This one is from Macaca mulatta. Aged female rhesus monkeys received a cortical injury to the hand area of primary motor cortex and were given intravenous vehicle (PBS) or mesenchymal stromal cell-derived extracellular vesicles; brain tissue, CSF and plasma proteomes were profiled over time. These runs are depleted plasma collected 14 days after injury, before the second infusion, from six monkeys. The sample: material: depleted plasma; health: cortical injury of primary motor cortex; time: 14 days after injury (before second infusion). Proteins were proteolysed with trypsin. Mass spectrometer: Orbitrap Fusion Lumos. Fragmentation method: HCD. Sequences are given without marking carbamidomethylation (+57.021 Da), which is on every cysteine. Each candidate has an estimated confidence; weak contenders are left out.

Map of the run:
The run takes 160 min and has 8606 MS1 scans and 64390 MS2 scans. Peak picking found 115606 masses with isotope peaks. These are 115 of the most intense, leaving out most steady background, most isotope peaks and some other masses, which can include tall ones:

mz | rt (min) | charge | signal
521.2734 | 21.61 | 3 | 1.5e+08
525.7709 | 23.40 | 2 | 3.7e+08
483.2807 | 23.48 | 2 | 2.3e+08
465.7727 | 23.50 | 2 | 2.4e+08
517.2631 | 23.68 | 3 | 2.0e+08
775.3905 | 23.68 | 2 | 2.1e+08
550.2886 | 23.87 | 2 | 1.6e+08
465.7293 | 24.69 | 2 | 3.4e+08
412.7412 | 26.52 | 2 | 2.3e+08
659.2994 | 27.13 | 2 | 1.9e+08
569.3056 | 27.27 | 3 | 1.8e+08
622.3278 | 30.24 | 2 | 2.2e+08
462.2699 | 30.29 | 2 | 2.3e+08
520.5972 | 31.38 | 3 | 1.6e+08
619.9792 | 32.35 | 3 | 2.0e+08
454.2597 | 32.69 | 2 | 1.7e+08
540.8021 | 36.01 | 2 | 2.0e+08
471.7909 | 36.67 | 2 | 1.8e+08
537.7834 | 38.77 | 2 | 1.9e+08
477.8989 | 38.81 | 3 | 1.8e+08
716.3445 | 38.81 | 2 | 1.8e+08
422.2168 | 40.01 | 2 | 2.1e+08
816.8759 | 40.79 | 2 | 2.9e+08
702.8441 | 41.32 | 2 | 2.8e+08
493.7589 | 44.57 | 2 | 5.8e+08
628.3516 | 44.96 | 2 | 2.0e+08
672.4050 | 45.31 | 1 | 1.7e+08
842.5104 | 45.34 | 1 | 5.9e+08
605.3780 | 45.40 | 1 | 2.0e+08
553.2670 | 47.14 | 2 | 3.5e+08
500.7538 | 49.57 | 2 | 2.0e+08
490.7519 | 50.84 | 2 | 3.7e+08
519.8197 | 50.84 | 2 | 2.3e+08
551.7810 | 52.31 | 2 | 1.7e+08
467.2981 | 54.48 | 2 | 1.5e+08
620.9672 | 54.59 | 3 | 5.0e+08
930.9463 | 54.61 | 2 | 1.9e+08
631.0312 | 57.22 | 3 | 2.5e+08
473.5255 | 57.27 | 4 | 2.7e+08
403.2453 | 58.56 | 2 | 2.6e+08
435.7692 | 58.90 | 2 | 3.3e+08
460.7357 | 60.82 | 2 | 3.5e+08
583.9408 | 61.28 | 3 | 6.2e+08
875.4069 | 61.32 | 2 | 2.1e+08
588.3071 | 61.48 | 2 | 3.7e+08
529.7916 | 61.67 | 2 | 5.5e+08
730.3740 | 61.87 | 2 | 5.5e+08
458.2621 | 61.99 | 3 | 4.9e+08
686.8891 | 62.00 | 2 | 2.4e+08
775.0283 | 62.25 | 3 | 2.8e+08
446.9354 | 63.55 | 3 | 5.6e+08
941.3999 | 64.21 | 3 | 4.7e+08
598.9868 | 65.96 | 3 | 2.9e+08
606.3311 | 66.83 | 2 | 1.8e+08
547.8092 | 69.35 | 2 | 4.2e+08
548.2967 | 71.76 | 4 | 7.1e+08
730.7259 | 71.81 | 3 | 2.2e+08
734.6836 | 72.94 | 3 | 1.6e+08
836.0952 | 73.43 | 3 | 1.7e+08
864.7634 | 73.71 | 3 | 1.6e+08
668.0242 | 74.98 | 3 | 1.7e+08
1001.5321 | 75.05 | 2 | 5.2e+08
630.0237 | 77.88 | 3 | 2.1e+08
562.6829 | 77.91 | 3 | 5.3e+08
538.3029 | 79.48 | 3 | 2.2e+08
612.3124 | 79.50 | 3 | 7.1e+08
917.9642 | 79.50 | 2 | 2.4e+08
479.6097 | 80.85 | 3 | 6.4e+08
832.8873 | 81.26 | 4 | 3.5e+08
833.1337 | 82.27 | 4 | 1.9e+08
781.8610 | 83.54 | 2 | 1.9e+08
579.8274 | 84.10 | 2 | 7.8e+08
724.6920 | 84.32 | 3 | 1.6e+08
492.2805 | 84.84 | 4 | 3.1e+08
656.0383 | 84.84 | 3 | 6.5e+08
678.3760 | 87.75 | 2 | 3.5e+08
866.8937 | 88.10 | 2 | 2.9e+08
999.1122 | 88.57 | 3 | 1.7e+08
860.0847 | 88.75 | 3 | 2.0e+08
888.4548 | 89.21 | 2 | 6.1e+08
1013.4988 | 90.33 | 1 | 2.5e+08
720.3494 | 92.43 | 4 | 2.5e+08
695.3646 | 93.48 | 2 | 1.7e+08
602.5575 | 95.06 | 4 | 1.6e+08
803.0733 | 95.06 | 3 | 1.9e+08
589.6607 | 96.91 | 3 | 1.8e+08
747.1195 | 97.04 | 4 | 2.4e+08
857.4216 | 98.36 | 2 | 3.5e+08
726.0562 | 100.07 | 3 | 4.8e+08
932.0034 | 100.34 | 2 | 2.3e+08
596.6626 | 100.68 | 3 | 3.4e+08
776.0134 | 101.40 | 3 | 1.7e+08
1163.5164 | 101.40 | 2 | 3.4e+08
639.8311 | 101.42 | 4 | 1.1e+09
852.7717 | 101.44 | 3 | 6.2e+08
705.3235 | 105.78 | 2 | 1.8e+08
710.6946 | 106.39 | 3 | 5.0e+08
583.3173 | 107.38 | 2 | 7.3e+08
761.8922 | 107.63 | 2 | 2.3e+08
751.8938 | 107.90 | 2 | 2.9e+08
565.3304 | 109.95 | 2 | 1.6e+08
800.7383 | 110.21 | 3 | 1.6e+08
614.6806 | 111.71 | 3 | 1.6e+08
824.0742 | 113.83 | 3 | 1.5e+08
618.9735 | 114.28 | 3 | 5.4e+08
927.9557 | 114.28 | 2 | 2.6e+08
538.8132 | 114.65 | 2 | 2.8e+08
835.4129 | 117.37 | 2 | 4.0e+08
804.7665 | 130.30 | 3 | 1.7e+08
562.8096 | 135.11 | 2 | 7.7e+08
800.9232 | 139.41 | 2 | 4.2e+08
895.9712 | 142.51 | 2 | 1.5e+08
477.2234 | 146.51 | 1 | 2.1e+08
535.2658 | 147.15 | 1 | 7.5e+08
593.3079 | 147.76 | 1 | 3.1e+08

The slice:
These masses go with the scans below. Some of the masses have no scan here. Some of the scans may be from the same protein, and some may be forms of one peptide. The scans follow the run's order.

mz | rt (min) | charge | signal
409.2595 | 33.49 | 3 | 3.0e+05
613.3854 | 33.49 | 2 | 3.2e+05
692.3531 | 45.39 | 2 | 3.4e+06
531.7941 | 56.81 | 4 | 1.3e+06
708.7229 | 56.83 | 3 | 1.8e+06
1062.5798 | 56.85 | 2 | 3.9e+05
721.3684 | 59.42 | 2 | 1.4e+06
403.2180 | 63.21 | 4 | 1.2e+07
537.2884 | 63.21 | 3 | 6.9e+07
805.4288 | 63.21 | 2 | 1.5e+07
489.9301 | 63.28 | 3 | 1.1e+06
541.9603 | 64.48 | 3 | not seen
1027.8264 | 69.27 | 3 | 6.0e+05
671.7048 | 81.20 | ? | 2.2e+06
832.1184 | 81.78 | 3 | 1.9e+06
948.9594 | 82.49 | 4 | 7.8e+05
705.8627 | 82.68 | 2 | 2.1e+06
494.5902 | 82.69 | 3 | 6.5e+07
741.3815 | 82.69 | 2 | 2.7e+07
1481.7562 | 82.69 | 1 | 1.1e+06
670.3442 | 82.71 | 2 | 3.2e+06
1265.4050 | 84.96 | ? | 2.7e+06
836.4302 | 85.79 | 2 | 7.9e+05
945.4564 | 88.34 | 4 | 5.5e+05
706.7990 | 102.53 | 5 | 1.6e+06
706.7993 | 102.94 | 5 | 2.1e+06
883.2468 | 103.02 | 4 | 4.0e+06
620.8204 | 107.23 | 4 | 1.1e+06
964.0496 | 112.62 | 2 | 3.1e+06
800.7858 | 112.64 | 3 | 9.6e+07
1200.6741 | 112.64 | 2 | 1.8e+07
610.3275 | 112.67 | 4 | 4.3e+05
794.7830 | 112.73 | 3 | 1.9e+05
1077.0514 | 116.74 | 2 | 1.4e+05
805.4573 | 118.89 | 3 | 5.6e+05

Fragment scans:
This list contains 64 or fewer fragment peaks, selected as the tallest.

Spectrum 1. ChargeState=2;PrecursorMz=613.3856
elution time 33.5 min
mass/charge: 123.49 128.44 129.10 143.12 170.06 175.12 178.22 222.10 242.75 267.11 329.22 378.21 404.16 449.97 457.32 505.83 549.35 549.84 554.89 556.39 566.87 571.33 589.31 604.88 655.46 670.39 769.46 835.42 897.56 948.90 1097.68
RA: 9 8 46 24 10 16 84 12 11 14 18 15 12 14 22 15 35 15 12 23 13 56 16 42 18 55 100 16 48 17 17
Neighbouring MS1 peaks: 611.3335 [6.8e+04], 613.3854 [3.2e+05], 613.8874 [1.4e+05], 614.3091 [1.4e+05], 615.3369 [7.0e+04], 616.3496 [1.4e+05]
Peaks accounted for:
- 175.12: y_1
- 571.33: y_5
- 670.39: y_6
- 769.46: y_7
- 897.56: y_8
- 505.83: y_9++
- 1097.68: y_10
- 549.35: y_10++
- 329.22: b_3
- 457.32: b_4
- 556.39: b_5
- 655.46: b_6
- 604.88: precursor-NH3++
Proposed peptide: KSLKVVPEGIR
Confidence: high

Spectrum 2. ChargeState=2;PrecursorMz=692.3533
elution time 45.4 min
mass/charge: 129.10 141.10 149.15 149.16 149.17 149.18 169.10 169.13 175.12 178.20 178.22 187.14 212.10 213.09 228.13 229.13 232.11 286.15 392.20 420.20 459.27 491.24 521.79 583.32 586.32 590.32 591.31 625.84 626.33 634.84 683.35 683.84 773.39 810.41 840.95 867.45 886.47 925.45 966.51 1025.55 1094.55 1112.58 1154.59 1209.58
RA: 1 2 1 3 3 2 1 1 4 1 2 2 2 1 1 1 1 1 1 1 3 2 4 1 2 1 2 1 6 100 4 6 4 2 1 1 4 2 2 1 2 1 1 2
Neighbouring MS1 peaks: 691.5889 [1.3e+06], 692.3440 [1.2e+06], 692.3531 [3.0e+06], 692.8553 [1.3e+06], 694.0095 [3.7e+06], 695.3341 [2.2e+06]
Peaks accounted for:
- 175.12: y_1
- 459.27: y_4
- 773.39: y_7
- 886.47: y_8
- 521.79: y_9++
- 586.32: y_10++
- 634.84: y_11++
- 213.09: b_2
- 925.45: b_8
- 1209.58: b_11
- 286.15: y_2-NH3
- 1025.55: y_9-NH3
- 1154.59: y_10-NH3
- 625.84: y_11-H2O++
- 626.33: y_11-NH3++
- 683.35: precursor-H2O++
- 683.84: precursor-NH3++
- 228.13: int. VQ
Proposed peptide: DPERLGQEGVQR
Confidence: high

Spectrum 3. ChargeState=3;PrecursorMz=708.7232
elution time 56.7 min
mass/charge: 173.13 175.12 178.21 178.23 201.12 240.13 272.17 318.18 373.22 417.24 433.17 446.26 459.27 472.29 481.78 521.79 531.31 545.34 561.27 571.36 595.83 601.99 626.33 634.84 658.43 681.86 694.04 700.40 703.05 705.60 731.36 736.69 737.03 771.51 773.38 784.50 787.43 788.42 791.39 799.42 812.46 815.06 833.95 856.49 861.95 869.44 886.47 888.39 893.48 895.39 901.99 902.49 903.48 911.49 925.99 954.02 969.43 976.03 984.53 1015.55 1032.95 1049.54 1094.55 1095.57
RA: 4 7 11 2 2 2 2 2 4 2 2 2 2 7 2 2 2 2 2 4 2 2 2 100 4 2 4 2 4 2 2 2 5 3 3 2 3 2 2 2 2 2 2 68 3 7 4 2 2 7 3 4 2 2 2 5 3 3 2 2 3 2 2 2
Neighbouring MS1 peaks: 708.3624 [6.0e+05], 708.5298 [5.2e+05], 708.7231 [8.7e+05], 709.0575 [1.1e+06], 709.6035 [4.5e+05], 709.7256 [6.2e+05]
Compared with scan 2, this peptide measures about 740.46 Da heavier. Recurring here: scan 2's y_1, y_4, y_7, y_8, y_9++ and y_11++.
Peaks accounted for:
- 175.12: y_1
- 459.27: y_4
- 773.38: y_7
- 886.47: y_8
- 521.79: y_9++
- 634.84: y_11++
- 799.42: y_14++
- 201.12: b_2
- 856.49: b_8
- 861.95: b_16++
- 911.49: b_17++
- 869.44: y_8-NH3
- 626.33: y_11-NH3++
- 954.02: y_17-NH3++
- 902.49: b_17-H2O++
- 173.13: a_2
- 703.05: precursor-NH3+++
Proposed peptide: TVAVRTLDPERLGQEGVQR
Confidence: high

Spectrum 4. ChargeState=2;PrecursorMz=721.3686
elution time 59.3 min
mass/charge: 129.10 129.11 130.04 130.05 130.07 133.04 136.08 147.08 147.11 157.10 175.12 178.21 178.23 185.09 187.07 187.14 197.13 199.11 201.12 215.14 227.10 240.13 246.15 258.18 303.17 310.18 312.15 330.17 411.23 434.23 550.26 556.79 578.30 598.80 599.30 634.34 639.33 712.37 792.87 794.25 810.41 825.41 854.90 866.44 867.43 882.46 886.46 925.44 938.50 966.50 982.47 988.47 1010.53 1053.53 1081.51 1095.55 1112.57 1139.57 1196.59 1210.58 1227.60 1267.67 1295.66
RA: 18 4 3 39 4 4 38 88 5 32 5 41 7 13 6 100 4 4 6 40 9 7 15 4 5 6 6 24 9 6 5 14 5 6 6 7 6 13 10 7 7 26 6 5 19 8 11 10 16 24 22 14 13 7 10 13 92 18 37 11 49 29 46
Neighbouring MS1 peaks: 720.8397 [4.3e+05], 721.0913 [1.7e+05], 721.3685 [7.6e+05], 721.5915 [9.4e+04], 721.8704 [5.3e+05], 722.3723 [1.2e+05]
Peaks accounted for:
- 147.08: y_1
- 246.15: y_2
- 303.17: y_3
- 1112.57: y_10
- 556.79: y_10++
- 1227.60: y_11
- 215.14: b_2
- 330.17: b_3
- 712.37: b_6
- 1010.53: b_9
- 1139.57: b_10
- 1196.59: b_11
- 598.80: b_11++
- 1295.66: b_12
- 130.05: y_1-NH3
- 1095.55: y_10-NH3
- 1210.58: y_11-NH3
- 197.13: b_2-H2O
- 312.15: b_3-H2O
- 639.33: b_12-H2O++
- 187.14: a_2
- 1267.67: a_12
- 129.10: int. GV-CO
- 157.10: int. GV
- 187.07: int. EG
- 199.11: int. PE-CO
- 227.10: int. PE
- 599.30: b_11++ isotope
Proposed peptide: TLDPERLGQEGVQ
Confidence: high

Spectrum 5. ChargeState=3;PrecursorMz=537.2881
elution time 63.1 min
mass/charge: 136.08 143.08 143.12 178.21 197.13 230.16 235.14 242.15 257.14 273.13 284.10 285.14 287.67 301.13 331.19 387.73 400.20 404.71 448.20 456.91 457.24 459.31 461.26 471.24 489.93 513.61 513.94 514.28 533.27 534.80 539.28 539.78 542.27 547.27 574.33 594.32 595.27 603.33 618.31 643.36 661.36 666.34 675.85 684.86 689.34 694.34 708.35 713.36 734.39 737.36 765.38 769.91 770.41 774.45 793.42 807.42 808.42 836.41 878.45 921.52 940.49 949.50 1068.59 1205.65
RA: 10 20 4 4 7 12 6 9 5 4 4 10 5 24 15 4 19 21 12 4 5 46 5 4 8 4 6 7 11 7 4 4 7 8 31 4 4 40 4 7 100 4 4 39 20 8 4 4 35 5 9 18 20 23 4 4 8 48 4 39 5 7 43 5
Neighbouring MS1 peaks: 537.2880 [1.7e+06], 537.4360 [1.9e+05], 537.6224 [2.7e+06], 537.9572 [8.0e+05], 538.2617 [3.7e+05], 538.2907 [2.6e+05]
Peaks accounted for:
- 459.31: y_4
- 230.16: y_4++
- 574.33: y_5
- 287.67: y_5++
- 661.36: y_6
- 331.19: y_6++
- 774.45: y_7
- 387.73: y_7++
- 921.52: y_8
- 1068.59: y_9
- 534.80: y_9++
- 1205.65: y_10
- 603.33: y_10++
- 684.86: y_11++
- 456.91: y_11+++
- 734.39: y_12++
- 489.93: y_12+++
- 769.91: y_13++
- 513.61: y_13+++
- 143.08: b_2
- 242.15: b_3
- 542.27: b_5
- 689.34: b_6
- 836.41: b_7
- 949.50: b_8
- 643.36: y_6-H2O
- 594.32: y_10-H2O++
- 675.85: y_11-H2O++
- 514.28: a_5
- 808.42: a_7
- 257.14: int. HF-CO
- 273.13: int. YH-CO
- 285.14: int. HF
- 301.13: int. YH
- 400.20: int. VYH
- 448.20: int. YHF
- 471.24: int. AVYH
- 547.27: int. VYHF
- 595.27: int. YHFF
- 136.08: imm Y
- 457.24: y_11+++ isotope
- 513.94: y_13+++ isotope
- 770.41: y_13++ isotope
Proposed peptide: AAVYHFFISDGVRK
Confidence: high

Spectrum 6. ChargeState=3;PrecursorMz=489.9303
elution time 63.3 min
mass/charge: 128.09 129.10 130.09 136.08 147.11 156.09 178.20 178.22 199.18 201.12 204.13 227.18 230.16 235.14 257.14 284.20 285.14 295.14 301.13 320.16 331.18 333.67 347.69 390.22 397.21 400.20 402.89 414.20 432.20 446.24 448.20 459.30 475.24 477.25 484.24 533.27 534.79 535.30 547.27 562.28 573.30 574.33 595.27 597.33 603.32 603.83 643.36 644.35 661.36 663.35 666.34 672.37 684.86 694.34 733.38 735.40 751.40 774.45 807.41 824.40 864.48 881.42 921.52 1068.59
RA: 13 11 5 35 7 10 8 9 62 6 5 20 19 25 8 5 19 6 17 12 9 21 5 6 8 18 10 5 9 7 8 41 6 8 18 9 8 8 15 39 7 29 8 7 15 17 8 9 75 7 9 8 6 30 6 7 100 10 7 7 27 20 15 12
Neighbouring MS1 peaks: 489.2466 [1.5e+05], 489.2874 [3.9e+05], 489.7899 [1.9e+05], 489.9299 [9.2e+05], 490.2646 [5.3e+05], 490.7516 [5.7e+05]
Relative to scan 5, the neutral mass is about 142.07 Da lighter. Recurring here: that scan's y_6, y_6++, y_7, y_8, y_9, y_9++, y_10++ and y_11++. Shifted by that mass: that scan's b_5 to 400.20 (b_3 here), b_6 to 547.27 (b_4 here), b_7 to 694.34 (b_5 here), b_8 to 807.41 (b_6 here).
Peaks accounted for:
- 147.11: y_1
- 459.30: y_4
- 230.16: y_4++
- 574.33: y_5
- 661.36: y_6
- 331.18: y_6++
- 774.45: y_7
- 921.52: y_8
- 1068.59: y_9
- 534.79: y_9++
- 603.32: y_10++
- 684.86: y_11++
- 400.20: b_3
- 547.27: b_4
- 694.34: b_5
- 807.41: b_6
- 129.10: y_1-H2O
- 130.09: y_1-NH3
- 643.36: y_6-H2O
- 644.35: y_6-NH3
- 235.14: a_2
- 666.34: a_5
- 432.20: int. HFF
- 448.20: int. YHF
- 595.27: int. YHFF
- 136.08: imm Y
- 603.83: y_10++ isotope
Proposed peptide: VYHFFISDGVRK
Confidence: high

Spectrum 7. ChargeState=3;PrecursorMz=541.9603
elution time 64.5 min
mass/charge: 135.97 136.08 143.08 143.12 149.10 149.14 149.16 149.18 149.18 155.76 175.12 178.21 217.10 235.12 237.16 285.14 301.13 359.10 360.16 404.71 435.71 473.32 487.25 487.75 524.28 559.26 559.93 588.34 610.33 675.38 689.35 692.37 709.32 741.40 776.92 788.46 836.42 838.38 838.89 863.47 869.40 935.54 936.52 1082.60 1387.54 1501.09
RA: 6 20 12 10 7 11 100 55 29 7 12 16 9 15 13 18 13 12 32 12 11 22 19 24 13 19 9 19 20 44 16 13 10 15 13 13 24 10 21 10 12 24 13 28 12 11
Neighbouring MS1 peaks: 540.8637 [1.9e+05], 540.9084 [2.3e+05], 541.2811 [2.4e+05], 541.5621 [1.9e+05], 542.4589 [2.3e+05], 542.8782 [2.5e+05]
Against scan 5, the neutral mass is about 14.02 Da heavier. Recurring here: that scan's b_2, b_6 and b_7. Shifted by that mass, divided by the ion's charge: scan 5's y_4 to 473.32, y_4++ to 237.16, y_5 to 588.34, y_6 to 675.38, y_7 to 788.46.
Peaks accounted for:
- 473.32: y_4
- 237.16: y_4++
- 588.34: y_5
- 675.38: y_6
- 788.46: y_7
- 935.54: y_8
- 1082.60: y_9
- 610.33: y_10++
- 741.40: y_12++
- 776.92: y_13++
- 143.08: b_2
- 689.35: b_6
- 836.42: b_7
- 136.08: imm Y
Proposed peptide: AAVYHFFISDGVR[+14.0157]K
Confidence: medium
Lower-ranked matches: AAVYHFFISDGVRK[+14.0157] (very low)

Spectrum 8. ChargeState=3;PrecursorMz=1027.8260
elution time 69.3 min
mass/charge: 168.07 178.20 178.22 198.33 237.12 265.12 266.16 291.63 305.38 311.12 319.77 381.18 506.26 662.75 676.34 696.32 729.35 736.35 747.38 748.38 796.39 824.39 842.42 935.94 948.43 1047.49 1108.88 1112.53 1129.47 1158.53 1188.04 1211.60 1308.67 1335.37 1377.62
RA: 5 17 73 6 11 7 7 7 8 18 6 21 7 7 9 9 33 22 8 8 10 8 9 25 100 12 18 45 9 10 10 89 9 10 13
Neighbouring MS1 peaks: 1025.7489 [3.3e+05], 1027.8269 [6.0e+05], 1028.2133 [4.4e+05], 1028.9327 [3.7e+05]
Peaks accounted for:
- 506.26: y_4
- 736.35: y_6
- 948.43: y_8
- 1047.49: y_9
- 1377.62: y_12
- 935.94: y_17++
- 1112.53: b_10
- 1211.60: b_11
- 1308.67: b_12
- 796.39: b_15++
- 1158.53: y_10-NH3
- 381.18: int. PPAD
Proposed peptide: LGQEGVQREDVPPADLSDQVPDTESE[+14.0157]TR
Confidence: very low
Lower-ranked matches: LGQEGVQREDVPPADLSDQVPDTESETR[+14.0157] (very low)

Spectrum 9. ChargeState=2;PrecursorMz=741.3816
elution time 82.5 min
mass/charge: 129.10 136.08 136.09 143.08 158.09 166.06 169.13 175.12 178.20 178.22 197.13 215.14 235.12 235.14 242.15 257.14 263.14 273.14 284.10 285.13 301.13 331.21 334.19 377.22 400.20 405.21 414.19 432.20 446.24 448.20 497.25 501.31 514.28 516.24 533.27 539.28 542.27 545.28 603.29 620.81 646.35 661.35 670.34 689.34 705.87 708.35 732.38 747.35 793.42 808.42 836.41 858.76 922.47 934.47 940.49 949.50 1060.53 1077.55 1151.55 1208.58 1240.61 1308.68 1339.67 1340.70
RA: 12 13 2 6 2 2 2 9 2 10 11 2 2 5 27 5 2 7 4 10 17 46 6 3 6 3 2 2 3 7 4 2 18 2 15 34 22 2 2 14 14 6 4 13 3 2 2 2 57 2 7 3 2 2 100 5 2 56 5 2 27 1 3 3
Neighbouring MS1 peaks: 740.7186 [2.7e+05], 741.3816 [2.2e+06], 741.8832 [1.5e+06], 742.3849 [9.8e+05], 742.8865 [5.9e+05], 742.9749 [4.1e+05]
Against scan 5, the neutral mass is about 128.09 Da lighter. Shared peaks include scan 5's b_2, b_3, b_5, b_6, b_7 and b_8. Moved by the same mass: scan 5's y_4 to 331.21 (y_3 here), y_5 to 446.24 (y_4 here), y_6 to 533.27 (y_5 here), y_7 to 646.35 (y_6 here), y_8 to 793.42 (y_7 here).
Peaks accounted for:
- 175.12: y_1
- 331.21: y_3
- 446.24: y_4
- 533.27: y_5
- 646.35: y_6
- 793.42: y_7
- 940.49: y_8
- 1077.55: y_9
- 539.28: y_9++
- 1240.61: y_10
- 620.81: y_10++
- 1339.67: y_11
- 670.34: y_11++
- 705.87: y_12++
- 143.08: b_2
- 242.15: b_3
- 405.21: b_4
- 542.27: b_5
- 689.34: b_6
- 836.41: b_7
- 949.50: b_8
- 1151.55: b_10
- 1208.58: b_11
- 158.09: y_1-NH3
- 516.24: y_5-NH3
- 922.47: y_8-H2O
- 1060.53: y_9-NH3
- 377.22: a_4
- 514.28: a_5
- 661.35: a_6
- 808.42: a_7
- 732.38: precursor-H2O++
- 235.14: int. VY-CO
- 257.14: int. HF-CO
- 263.14: int. VY
- 273.14: int. YH-CO
- 285.13: int. HF
- 301.13: int. YH
- 400.20: int. VYH
- 432.20: int. HFF
- 448.20: int. YHF
- 545.28: int. HFFI
- 136.08: imm Y
Proposed peptide: AAVYHFFISDGVR
Confidence: high

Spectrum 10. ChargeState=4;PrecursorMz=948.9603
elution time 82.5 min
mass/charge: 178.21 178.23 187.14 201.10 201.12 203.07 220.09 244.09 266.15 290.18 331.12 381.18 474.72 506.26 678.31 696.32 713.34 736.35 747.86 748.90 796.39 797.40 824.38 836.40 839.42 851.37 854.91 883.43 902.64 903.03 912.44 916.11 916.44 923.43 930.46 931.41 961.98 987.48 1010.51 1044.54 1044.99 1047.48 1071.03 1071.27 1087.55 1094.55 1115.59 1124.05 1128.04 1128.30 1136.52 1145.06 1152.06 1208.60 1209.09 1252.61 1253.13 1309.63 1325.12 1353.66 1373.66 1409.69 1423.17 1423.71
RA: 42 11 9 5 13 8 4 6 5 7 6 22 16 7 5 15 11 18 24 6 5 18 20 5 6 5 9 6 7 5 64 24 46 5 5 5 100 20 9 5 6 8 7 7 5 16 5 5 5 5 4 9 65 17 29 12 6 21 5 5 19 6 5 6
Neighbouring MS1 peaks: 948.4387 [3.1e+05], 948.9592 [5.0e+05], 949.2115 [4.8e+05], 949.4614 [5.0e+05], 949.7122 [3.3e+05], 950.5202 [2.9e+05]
Peaks accounted for:
- 290.18: y_2
- 506.26: y_4
- 736.35: y_6
- 851.37: y_7
- 474.72: y_8++
- 1047.48: y_9
- 1010.51: b_9
- 1423.71: b_13
- 912.44: b_16++
- 961.98: b_17++
- 1094.55: b_20++
- 1152.06: b_21++
- 1208.60: b_22++
- 1309.63: b_24++
- 1373.66: b_25++
- 916.11: b_25+++
- 931.41: y_8-NH3
- 187.14: a_2
- 201.12: int. LS
- 203.07: int. SD
- 244.09: int. DQ
- 266.15: int. PPA
- 331.12: int. SDQ
- 381.18: int. PPAD
- 916.44: b_25+++ isotope
- 1209.09: b_22++ isotope
Proposed peptide: TLDPERLGQEGVQREDVPPADLSDQVPDTESETR[+14.0157]
Confidence: very low
Lower-ranked matches: TLDPERLGQEGVQREDVPPADLSDQVPDTESE[+14.0157]TR (very low)

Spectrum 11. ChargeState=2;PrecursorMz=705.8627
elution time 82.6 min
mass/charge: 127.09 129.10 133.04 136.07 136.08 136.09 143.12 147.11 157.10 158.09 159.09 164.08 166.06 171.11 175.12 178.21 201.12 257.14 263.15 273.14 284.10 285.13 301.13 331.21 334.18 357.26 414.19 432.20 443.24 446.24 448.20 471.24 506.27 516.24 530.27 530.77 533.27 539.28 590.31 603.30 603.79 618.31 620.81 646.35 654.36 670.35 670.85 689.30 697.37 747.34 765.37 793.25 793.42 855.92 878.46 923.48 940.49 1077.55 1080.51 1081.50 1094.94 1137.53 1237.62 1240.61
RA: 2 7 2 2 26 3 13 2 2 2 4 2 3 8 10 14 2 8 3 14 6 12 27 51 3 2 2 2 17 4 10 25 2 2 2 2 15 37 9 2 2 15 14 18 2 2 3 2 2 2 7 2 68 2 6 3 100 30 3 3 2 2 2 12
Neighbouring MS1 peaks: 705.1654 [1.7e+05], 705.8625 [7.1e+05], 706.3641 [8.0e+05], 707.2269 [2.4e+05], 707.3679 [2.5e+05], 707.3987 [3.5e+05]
Against scan 9, this peptide measures about 71.04 Da lighter. The two peak together, so the shorter may have broken off the longer in the ion source. The peaks in common include scan 9's y_6, y_7, y_8, y_9, y_9++, y_10, y_10++ and y_11++. Shifted by that mass: scan 9's b_3 to 171.11 (b_2 here), b_4 to 334.18 (b_3 here), b_5 to 471.24 (b_4 here), b_6 to 618.31 (b_5 here), b_7 to 765.37 (b_6 here).
Peaks accounted for:
- 175.12: y_1
- 331.21: y_3
- 446.24: y_4
- 533.27: y_5
- 646.35: y_6
- 793.42: y_7
- 940.49: y_8
- 1077.55: y_9
- 539.28: y_9++
- 1240.61: y_10
- 620.81: y_10++
- 670.35: y_11++
- 171.11: b_2
- 334.18: b_3
- 471.24: b_4
- 618.31: b_5
- 765.37: b_6
- 878.46: b_7
- 1080.51: b_9
- 1137.53: b_10
- 158.09: y_1-NH3
- 516.24: y_5-NH3
- 530.27: y_9-H2O++
- 143.12: a_2
- 443.24: a_4
- 590.31: a_5
- 129.10: int. GV-CO
- 157.10: int. GV
- 201.12: int. IS
- 257.14: int. HF-CO
- 273.14: int. YH-CO
- 285.13: int. HF
- 301.13: int. YH
- 432.20: int. HFF
- 448.20: int. YHF
- 136.08: imm Y
- 530.77: y_9-H2O++ isotope
- 670.85: y_11++ isotope
Proposed peptide: AVYHFFISDGVR
Confidence: high

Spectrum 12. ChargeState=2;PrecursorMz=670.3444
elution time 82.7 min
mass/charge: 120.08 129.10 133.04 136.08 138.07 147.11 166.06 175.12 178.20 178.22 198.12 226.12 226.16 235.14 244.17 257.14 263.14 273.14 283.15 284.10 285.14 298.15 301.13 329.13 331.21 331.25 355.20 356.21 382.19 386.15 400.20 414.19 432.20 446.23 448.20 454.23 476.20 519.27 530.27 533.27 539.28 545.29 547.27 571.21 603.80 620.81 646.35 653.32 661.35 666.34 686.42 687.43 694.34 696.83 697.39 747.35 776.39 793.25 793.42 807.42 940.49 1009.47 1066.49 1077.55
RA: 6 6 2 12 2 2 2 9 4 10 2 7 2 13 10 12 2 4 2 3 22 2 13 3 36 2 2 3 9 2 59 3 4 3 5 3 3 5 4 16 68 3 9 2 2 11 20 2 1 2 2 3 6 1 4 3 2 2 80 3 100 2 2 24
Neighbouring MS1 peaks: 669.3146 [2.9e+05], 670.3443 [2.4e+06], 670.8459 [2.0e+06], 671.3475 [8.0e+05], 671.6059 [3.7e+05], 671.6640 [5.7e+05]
Compared with scan 11, this peptide measures about 71.04 Da lighter. The two peak together, so the shorter may have broken off the longer in the ion source. Recurring here: scan 11's y_4, y_5, y_6, y_7, y_8, y_9, y_9++ and y_10++. Shifted by that mass: scan 11's b_3 to 263.14 (b_2 here), b_4 to 400.20 (b_3 here), b_5 to 547.27 (b_4 here), b_6 to 694.34 (b_5 here), b_7 to 807.42 (b_6 here).
Peaks accounted for:
- 175.12: y_1
- 331.21: y_3
- 446.23: y_4
- 533.27: y_5
- 646.35: y_6
- 793.42: y_7
- 940.49: y_8
- 1077.55: y_9
- 539.28: y_9++
- 620.81: y_10++
- 263.14: b_2
- 400.20: b_3
- 547.27: b_4
- 694.34: b_5
- 807.42: b_6
- 1009.47: b_8
- 1066.49: b_9
- 776.39: y_7-NH3
- 530.27: y_9-H2O++
- 382.19: b_3-H2O
- 235.14: a_2
- 519.27: a_4
- 666.34: a_5
- 661.35: precursor-H2O++
- 257.14: int. HF-CO
- 273.14: int. YH-CO
- 285.14: int. HF
- 301.13: int. YH
- 432.20: int. HFF
- 448.20: int. YHF
- 545.29: int. HFFI
- 120.08: imm F
- 136.08: imm Y
Proposed peptide: VYHFFISDGVR
Confidence: high

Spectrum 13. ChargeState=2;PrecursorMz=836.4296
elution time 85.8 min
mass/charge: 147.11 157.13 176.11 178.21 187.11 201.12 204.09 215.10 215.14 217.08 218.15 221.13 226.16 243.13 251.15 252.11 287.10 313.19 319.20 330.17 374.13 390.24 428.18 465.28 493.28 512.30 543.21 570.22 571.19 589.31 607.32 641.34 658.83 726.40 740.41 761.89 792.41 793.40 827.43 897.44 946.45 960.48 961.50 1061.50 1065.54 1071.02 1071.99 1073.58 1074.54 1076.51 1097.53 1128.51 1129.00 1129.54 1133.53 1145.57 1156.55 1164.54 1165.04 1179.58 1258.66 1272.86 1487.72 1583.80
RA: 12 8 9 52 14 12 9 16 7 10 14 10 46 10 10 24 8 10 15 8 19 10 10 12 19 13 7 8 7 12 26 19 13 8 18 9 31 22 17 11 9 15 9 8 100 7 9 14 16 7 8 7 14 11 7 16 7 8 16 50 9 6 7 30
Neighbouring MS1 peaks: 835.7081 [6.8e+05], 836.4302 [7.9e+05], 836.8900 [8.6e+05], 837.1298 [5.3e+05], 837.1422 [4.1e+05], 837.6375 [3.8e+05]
Peaks accounted for:
- 147.11: y_1
- 218.15: y_2
- 319.20: y_3
- 390.24: y_4
- 897.44: y_8
- 1065.54: y_10
- 1179.58: y_11
- 658.83: y_12++
- 243.13: b_2
- 493.28: b_4
- 607.32: b_5
- 201.12: y_2-NH3
- 589.31: b_5-H2O
- 215.14: a_2
- 465.28: a_4
- 827.43: precursor-H2O++
Proposed peptide: ELLHNPAFCSLATAK
Confidence: high

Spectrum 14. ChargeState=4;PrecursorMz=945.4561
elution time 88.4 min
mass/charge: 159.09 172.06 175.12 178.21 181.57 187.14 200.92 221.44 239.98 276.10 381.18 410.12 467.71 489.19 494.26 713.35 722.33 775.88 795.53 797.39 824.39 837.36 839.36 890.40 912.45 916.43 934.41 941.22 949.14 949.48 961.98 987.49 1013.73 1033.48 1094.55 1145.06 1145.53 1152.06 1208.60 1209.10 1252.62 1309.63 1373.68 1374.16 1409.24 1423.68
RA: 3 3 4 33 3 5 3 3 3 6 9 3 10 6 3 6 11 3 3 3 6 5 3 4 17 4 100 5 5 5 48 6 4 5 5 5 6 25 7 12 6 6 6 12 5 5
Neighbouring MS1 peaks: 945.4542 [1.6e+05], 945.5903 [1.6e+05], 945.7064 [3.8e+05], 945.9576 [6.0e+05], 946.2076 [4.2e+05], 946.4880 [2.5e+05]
Peaks accounted for:
- 175.12: y_1
- 722.33: y_6
- 837.36: y_7
- 934.41: y_8
- 467.71: y_8++
- 1033.48: y_9
- 912.45: b_16++
- 961.98: b_17++
- 1094.55: b_20++
- 1152.06: b_21++
- 1208.60: b_22++
- 1309.63: b_24++
- 1373.68: b_25++
- 949.14: b_26+++
- 187.14: a_2
- 381.18: int. PPAD
- 494.26: int. PPADL
- 1209.10: b_22++ isotope
Proposed peptide: TLDPERLGQEGVQREDVPPADLSDQVPDTESETR
Confidence: fairly high

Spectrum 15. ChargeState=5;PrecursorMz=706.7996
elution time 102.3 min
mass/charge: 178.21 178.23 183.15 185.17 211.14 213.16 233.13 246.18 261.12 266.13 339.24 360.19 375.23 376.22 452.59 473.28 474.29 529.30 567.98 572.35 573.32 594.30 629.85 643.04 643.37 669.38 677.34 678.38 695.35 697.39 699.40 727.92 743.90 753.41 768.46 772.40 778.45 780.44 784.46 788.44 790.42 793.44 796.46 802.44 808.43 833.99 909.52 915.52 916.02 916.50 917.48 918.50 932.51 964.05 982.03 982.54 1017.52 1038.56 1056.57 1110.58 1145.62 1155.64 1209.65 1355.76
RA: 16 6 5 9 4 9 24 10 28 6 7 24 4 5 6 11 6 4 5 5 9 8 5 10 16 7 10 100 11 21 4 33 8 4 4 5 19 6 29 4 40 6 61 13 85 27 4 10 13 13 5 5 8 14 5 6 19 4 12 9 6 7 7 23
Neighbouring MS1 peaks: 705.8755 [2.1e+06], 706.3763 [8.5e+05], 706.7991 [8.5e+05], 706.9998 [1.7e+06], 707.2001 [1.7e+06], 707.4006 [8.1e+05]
Peaks accounted for:
- 246.18: y_2
- 375.23: y_3
- 474.29: y_4
- 1017.52: y_9
- 1145.62: y_10
- 573.32: y_10++
- 629.85: y_11++
- 1355.76: y_12
- 678.38: y_12++
- 452.59: y_12+++
- 727.92: y_13++
- 784.46: y_14++
- 833.99: y_15++
- 915.52: y_16++
- 964.05: y_17++
- 643.04: y_17+++
- 266.13: b_2
- 594.30: b_5
- 695.35: b_6
- 808.43: b_7
- 802.44: b_15++
- 932.51: b_17++
- 982.03: b_18++
- 669.38: y_12-H2O++
- 677.34: b_6-H2O
- 790.42: b_7-H2O
- 743.90: b_14-H2O++
- 793.44: b_15-H2O++
- 780.44: a_7
- 183.15: int. IP-CO
- 185.17: int. VI-CO
- 211.14: int. IP
- 213.16: int. VI
- 233.13: int. PY-CO
- 261.12: int. PY
- 339.24: int. PLK
- 360.19: int. VPY
- 376.22: int. YVI
- 473.28: int. PYVI
- 572.35: int. PYVIV
- 643.37: y_17+++ isotope
- 916.02: y_16++ isotope
Proposed peptide: HQQTVTIPPKSSLSVPYVIVPLKTGQQEVEVK
Confidence: high

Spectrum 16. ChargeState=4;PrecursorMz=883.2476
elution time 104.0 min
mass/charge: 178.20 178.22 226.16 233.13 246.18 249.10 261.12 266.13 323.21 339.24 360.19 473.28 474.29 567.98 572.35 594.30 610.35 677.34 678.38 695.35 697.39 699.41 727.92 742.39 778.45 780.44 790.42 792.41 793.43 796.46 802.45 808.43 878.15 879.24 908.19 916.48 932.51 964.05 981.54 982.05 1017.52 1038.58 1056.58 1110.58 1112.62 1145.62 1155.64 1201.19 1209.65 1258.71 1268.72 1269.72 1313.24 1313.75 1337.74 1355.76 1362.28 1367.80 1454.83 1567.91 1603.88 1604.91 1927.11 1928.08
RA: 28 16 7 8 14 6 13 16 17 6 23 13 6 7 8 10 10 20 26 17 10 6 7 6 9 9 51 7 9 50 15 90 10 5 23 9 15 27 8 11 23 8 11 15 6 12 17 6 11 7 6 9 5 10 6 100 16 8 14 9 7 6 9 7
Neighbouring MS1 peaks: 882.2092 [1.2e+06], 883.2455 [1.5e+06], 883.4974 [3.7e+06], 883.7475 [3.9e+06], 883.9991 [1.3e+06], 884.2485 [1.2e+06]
Same neutral mass as scan 15, at another charge, but 2 min later. Shared peaks include that scan's b_18++, y_2, y_9, y_10, y_12, y_12++, y_13++ and y_17++.
Peaks accounted for:
- 246.18: y_2
- 916.48: y_8
- 1017.52: y_9
- 1145.62: y_10
- 1258.71: y_11
- 1355.76: y_12
- 678.38: y_12++
- 1454.83: y_13
- 727.92: y_13++
- 1567.91: y_14
- 1927.11: y_17
- 964.05: y_17++
- 1313.24: y_24++
- 908.19: y_25+++
- 266.13: b_2
- 594.30: b_5
- 695.35: b_6
- 808.43: b_7
- 1603.88: b_15
- 802.45: b_15++
- 932.51: b_17++
- 982.05: b_18++
- 1038.58: b_19++
- 1337.74: y_12-H2O
- 249.10: b_2-NH3
- 677.34: b_6-H2O
- 790.42: b_7-H2O
- 1112.62: b_10-H2O
- 793.43: b_15-H2O++
- 780.44: a_7
- 226.16: int. PK
- 233.13: int. PY-CO
- 261.12: int. PY
- 323.21: int. PPK
- 360.19: int. VPY
- 473.28: int. PYVI
- 572.35: int. PYVIV
- 610.35: int. PPKSSL
Proposed peptide: HQQTVTIPPKSSLSVPYVIVPLKTGQQEVEVK
Confidence: high

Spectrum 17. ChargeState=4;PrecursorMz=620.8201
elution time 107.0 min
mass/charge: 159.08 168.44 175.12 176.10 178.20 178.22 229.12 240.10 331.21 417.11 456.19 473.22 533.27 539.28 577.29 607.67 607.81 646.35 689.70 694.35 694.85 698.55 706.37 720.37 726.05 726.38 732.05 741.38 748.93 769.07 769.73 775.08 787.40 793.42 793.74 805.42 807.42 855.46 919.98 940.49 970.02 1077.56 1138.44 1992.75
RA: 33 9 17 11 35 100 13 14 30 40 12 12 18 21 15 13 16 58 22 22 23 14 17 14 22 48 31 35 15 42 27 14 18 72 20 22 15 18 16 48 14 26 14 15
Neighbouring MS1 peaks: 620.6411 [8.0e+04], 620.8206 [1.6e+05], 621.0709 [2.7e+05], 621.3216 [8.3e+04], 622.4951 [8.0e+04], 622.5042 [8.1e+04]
Compared with scan 9, the neutral mass is about 998.50 Da heavier. The peaks in common include that scan's y_1, y_3, y_5, y_6, y_7, y_8, y_9 and y_9++.
Peaks accounted for:
- 175.12: y_1
- 331.21: y_3
- 533.27: y_5
- 646.35: y_6
- 793.42: y_7
- 940.49: y_8
- 1077.56: y_9
- 539.28: y_9++
- 741.38: y_13++
- 805.42: y_14++
- 732.05: y_19+++
- 793.74: y_21+++
- 159.08: b_2
Proposed peptide: TGQQEVEVKAAVYHFFISDGVR
Confidence: high

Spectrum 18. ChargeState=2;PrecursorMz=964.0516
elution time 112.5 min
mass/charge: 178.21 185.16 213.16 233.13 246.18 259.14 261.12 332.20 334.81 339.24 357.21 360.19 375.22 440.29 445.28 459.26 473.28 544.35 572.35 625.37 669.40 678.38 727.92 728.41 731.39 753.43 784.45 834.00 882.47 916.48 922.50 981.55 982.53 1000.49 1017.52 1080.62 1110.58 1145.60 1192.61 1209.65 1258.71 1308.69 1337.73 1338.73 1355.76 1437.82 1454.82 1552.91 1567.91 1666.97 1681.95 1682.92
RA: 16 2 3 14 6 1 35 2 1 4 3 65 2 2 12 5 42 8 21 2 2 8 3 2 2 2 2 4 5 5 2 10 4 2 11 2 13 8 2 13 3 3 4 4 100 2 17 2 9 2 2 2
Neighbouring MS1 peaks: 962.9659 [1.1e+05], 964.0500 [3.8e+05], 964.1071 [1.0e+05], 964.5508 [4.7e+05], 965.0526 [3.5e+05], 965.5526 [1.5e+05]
Compared with scan 16, the neutral mass is about 1602.87 Da lighter. Recurring here: scan 16's y_9, y_10, y_11, y_12, y_12++, y_13, y_13++ and y_14.
Peaks accounted for:
- 246.18: y_2
- 375.22: y_3
- 731.39: y_6
- 916.48: y_8
- 1017.52: y_9
- 1145.60: y_10
- 1258.71: y_11
- 1355.76: y_12
- 678.38: y_12++
- 1454.82: y_13
- 727.92: y_13++
- 1567.91: y_14
- 784.45: y_14++
- 1666.97: y_15
- 834.00: y_15++
- 261.12: b_2
- 360.19: b_3
- 473.28: b_4
- 572.35: b_5
- 669.40: b_6
- 357.21: y_3-H2O
- 1000.49: y_9-NH3
- 1337.73: y_12-H2O
- 1338.73: y_12-NH3
- 233.13: a_2
- 332.20: a_3
- 445.28: a_4
- 544.35: a_5
- 185.16: int. VI-CO
- 213.16: int. VI
- 339.24: int. PLK
- 440.29: int. PLKT
- 625.37: int. PLKTGQ
Proposed peptide: PYVIVPLKTGQQEVEVK
Confidence: high

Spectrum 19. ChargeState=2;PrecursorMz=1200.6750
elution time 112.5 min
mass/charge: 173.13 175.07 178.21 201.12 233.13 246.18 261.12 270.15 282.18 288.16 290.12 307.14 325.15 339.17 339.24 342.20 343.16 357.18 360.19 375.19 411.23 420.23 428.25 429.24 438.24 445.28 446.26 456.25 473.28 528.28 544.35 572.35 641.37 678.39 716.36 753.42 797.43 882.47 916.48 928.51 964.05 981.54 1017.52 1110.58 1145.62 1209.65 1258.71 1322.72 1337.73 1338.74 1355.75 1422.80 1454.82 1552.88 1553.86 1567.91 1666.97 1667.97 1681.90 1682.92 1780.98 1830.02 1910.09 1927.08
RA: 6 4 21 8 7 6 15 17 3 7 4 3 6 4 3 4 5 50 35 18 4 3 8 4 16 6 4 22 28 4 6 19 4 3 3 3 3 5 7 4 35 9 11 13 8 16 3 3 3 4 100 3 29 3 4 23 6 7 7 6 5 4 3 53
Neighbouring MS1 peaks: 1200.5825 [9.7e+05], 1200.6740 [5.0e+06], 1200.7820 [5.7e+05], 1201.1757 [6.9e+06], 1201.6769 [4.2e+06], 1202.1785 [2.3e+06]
Against scan 18, the neutral mass is about 473.25 Da heavier. The two peak together, so the shorter may have broken off the longer in the ion source. Recurring here: scan 18's y_9, y_10, y_11, y_12, y_12++, y_13, y_14 and y_15.
Peaks accounted for:
- 246.18: y_2
- 916.48: y_8
- 1017.52: y_9
- 1145.62: y_10
- 1258.71: y_11
- 1355.75: y_12
- 678.39: y_12++
- 1454.82: y_13
- 1567.91: y_14
- 1666.97: y_15
- 964.05: y_17++
- 175.07: b_2
- 288.16: b_3
- 375.19: b_4
- 1337.73: y_12-H2O
- 1338.74: y_12-NH3
- 270.15: b_3-H2O
- 357.18: b_4-H2O
- 456.25: b_5-H2O
- 716.36: b_7-H2O
- 928.51: b_9-H2O
- 1780.98: b_17-NH3
- 173.13: int. SL-CO
- 201.12: int. SL
- 233.13: int. PY-CO
- 261.12: int. PY
- 339.24: int. PLK
- 360.19: int. VPY
- 473.28: int. PYVI
- 572.35: int. PYVIV
- 1667.97: y_15 isotope
Proposed peptide: SSLSVPYVIVPLKTGQQEVEVK
Confidence: high

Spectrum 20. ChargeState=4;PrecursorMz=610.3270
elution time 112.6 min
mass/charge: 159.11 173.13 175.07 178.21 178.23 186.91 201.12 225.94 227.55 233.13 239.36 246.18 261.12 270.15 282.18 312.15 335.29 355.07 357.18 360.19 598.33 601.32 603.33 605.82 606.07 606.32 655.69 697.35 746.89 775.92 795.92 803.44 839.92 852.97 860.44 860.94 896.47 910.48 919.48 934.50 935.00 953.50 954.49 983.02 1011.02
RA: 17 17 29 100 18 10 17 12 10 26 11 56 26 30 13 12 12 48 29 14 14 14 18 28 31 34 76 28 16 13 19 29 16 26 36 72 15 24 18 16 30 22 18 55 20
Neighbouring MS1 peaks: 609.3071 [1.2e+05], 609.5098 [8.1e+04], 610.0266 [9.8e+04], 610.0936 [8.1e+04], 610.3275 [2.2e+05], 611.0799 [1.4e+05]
Peaks accounted for:
- 246.18: y_2
- 697.35: y_12++
- 746.89: y_13++
- 803.44: y_14++
- 852.97: y_15++
- 934.50: y_16++
- 983.02: y_17++
- 655.69: y_17+++
- 175.07: b_2
- 270.15: b_3-H2O
- 357.18: b_4-H2O
- 605.82: precursor-H2O++++
- 606.07: precursor-NH3++++
- 360.19: int. VPY
- 606.32: precursor-NH3++++ isotope
- 935.00: y_16++ isotope
Proposed peptide: SSLSVPYVIVPLKTGQQEVEVK + a calcium ion in place of two protons (+37.947 Da) (site open)
Confidence: low

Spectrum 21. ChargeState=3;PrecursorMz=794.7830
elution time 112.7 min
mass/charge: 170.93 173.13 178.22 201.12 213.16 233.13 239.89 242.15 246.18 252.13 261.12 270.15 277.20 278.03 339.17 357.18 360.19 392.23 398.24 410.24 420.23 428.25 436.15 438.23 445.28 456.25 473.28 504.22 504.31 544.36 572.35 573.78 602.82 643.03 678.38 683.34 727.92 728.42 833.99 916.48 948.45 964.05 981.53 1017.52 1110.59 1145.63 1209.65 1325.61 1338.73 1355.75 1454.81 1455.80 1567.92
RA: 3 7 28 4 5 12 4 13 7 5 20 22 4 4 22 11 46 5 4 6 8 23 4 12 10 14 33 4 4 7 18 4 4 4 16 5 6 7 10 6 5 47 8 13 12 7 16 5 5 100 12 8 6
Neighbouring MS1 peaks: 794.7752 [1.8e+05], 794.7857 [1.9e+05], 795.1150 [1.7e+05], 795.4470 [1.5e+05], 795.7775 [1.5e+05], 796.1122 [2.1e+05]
Peaks accounted for:
- 246.18: y_2
- 916.48: y_8
- 1017.52: y_9
- 1145.63: y_10
- 1355.75: y_12
- 678.38: y_12++
- 1454.81: y_13
- 727.92: y_13++
- 833.99: y_15++
- 964.05: y_17++
- 270.15: b_3
- 357.18: b_4
- 456.25: b_5
- 1338.73: y_12-NH3
- 252.13: b_3-H2O
- 339.17: b_4-H2O
- 438.23: b_5-H2O
- 242.15: a_3
- 428.25: a_5
- 173.13: int. SL-CO
- 201.12: int. SL
- 213.16: int. VI
- 233.13: int. PY-CO
- 261.12: int. PY
- 360.19: int. VPY
- 473.28: int. PYVI
- 572.35: int. PYVIV
- 728.42: y_13++ isotope
Proposed peptide: S[-18.0106]SLSVPYVIVPLKTGQQEVEVK
Confidence: low
Lower-ranked matches: SS[-18.0106]LSVPYVIVPLKTGQQEVEVK (low)

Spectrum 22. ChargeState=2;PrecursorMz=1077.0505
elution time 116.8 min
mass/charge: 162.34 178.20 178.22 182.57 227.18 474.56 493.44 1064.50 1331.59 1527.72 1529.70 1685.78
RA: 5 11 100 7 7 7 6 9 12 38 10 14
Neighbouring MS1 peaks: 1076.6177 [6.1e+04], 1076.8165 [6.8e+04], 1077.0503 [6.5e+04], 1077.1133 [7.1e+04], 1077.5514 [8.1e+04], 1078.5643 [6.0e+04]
Peaks accounted for:
- 1331.59: y_12
- 1527.72: y_14
- 1685.78: y_16
- 227.18: b_2
Proposed peptide: ILLQGTPVAQMT[-18.0106]EDAIDAER
Confidence: very low
Lower-ranked matches: ILLQGTPVAQMTED[-18.0106]AIDAER (very low); ILLQGTPVAQMTEDAID[-18.0106]AER (very low)

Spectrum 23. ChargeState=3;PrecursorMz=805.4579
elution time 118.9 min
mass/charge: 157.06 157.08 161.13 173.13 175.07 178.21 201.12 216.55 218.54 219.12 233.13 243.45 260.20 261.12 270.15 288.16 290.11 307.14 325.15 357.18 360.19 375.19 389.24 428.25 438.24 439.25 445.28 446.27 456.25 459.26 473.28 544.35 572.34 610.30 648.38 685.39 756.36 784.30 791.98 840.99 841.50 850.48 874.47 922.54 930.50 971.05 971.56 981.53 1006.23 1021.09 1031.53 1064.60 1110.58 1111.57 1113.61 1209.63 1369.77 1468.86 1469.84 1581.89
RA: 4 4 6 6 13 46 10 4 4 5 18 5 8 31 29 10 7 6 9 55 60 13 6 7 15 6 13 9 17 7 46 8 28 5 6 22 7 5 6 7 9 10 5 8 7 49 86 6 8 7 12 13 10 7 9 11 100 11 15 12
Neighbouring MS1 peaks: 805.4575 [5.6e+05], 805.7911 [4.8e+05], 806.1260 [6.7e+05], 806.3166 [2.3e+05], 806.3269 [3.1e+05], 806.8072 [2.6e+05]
Peaks accounted for: -
Proposed peptide: unidentified

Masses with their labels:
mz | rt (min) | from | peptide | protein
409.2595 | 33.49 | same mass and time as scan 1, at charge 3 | KSLKVVPEGIR | Complement C3 (H9EXI6)
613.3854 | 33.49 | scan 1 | KSLKVVPEGIR | Complement C3 (H9EXI6)
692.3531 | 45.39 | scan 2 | DPERLGQEGVQR | Complement C3 (H9EXI6)
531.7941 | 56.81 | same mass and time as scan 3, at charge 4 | TVAVRTLDPERLGQEGVQR | Complement C3 (H9EXI6)
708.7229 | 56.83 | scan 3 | TVAVRTLDPERLGQEGVQR | Complement C3 (H9EXI6)
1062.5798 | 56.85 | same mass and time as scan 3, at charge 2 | TVAVRTLDPERLGQEGVQR | Complement C3 (H9EXI6)
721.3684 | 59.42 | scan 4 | TLDPERLGQEGVQ | Complement C3 (H9EXI6)
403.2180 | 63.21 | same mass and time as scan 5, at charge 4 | AAVYHFFISDGVRK | Complement C3 (H9EXI6)
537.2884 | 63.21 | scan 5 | AAVYHFFISDGVRK | Complement C3 (H9EXI6)
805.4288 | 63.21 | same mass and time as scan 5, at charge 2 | AAVYHFFISDGVRK | Complement C3 (H9EXI6)
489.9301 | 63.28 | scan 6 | VYHFFISDGVRK | Complement C3 (H9EXI6)
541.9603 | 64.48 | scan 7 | AAVYHFFISDGVR[+14.0157]K (site uncertain) | Complement C3 (H9EXI6)
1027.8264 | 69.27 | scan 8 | LGQEGVQREDVPPADLSDQVPDTESE[+14.0157]TR (only a guess) | Complement C3 (H9EXI6), if the peptide is right
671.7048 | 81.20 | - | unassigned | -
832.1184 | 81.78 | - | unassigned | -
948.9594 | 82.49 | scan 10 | TLDPERLGQEGVQREDVPPADLSDQVPDTESETR[+14.0157] (only a guess) | Complement C3 (H9EXI6), if the peptide is right
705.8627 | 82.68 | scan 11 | AVYHFFISDGVR | Complement C3 (H9EXI6)
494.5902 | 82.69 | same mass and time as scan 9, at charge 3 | AAVYHFFISDGVR | Complement C3 (H9EXI6)
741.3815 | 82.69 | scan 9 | AAVYHFFISDGVR | Complement C3 (H9EXI6)
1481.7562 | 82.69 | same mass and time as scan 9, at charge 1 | AAVYHFFISDGVR | Complement C3 (H9EXI6)
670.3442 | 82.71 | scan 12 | VYHFFISDGVR | Complement C3 (H9EXI6)
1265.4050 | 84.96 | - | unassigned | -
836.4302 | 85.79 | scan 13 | ELLHNPAFCSLATAK | Complement C3 (H9EXI6)
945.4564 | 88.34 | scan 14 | TLDPERLGQEGVQREDVPPADLSDQVPDTESETR | Complement C3 (H9EXI6)
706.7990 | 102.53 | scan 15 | HQQTVTIPPKSSLSVPYVIVPLKTGQQEVEVK | Complement C3 (H9EXI6)
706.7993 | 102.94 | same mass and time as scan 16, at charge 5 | HQQTVTIPPKSSLSVPYVIVPLKTGQQEVEVK | Complement C3 (H9EXI6)
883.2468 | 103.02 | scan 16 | HQQTVTIPPKSSLSVPYVIVPLKTGQQEVEVK | Complement C3 (H9EXI6)
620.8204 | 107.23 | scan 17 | TGQQEVEVKAAVYHFFISDGVR | Complement C3 (H9EXI6)
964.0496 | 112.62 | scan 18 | PYVIVPLKTGQQEVEVK | Complement C3 (H9EXI6)
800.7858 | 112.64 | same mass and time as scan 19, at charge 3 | SSLSVPYVIVPLKTGQQEVEVK | Complement C3 (H9EXI6)
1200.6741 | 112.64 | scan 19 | SSLSVPYVIVPLKTGQQEVEVK | Complement C3 (H9EXI6)
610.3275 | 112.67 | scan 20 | SSLSVPYVIVPLKTGQQEVEVK + a calcium ion in place of two protons (+37.947 Da) (site open) (only a guess) | Complement C3 (H9EXI6), if the peptide is right
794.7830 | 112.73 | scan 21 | S[-18.0106]SLSVPYVIVPLKTGQQEVEVK (site uncertain) | Complement C3 (H9EXI6)
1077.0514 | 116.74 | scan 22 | ILLQGTPVAQMT[-18.0106]EDAIDAER (only a guess) | Complement C3 (H9EXI6), if the peptide is right
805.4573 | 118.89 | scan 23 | unassigned | -

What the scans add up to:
- Scans 1, 2, 3, 4, 5, 6, 7, 9, 11, 12, 13, 14, 15, 16, 17, 18, 19 and 21: 15 peptides of Complement C3 (C3, H9EXI6). These scans cover residues 865-879, 882-937 and 941-979 of its 1663 residues. Scans 8, 10, 20 and 22 may belong here too.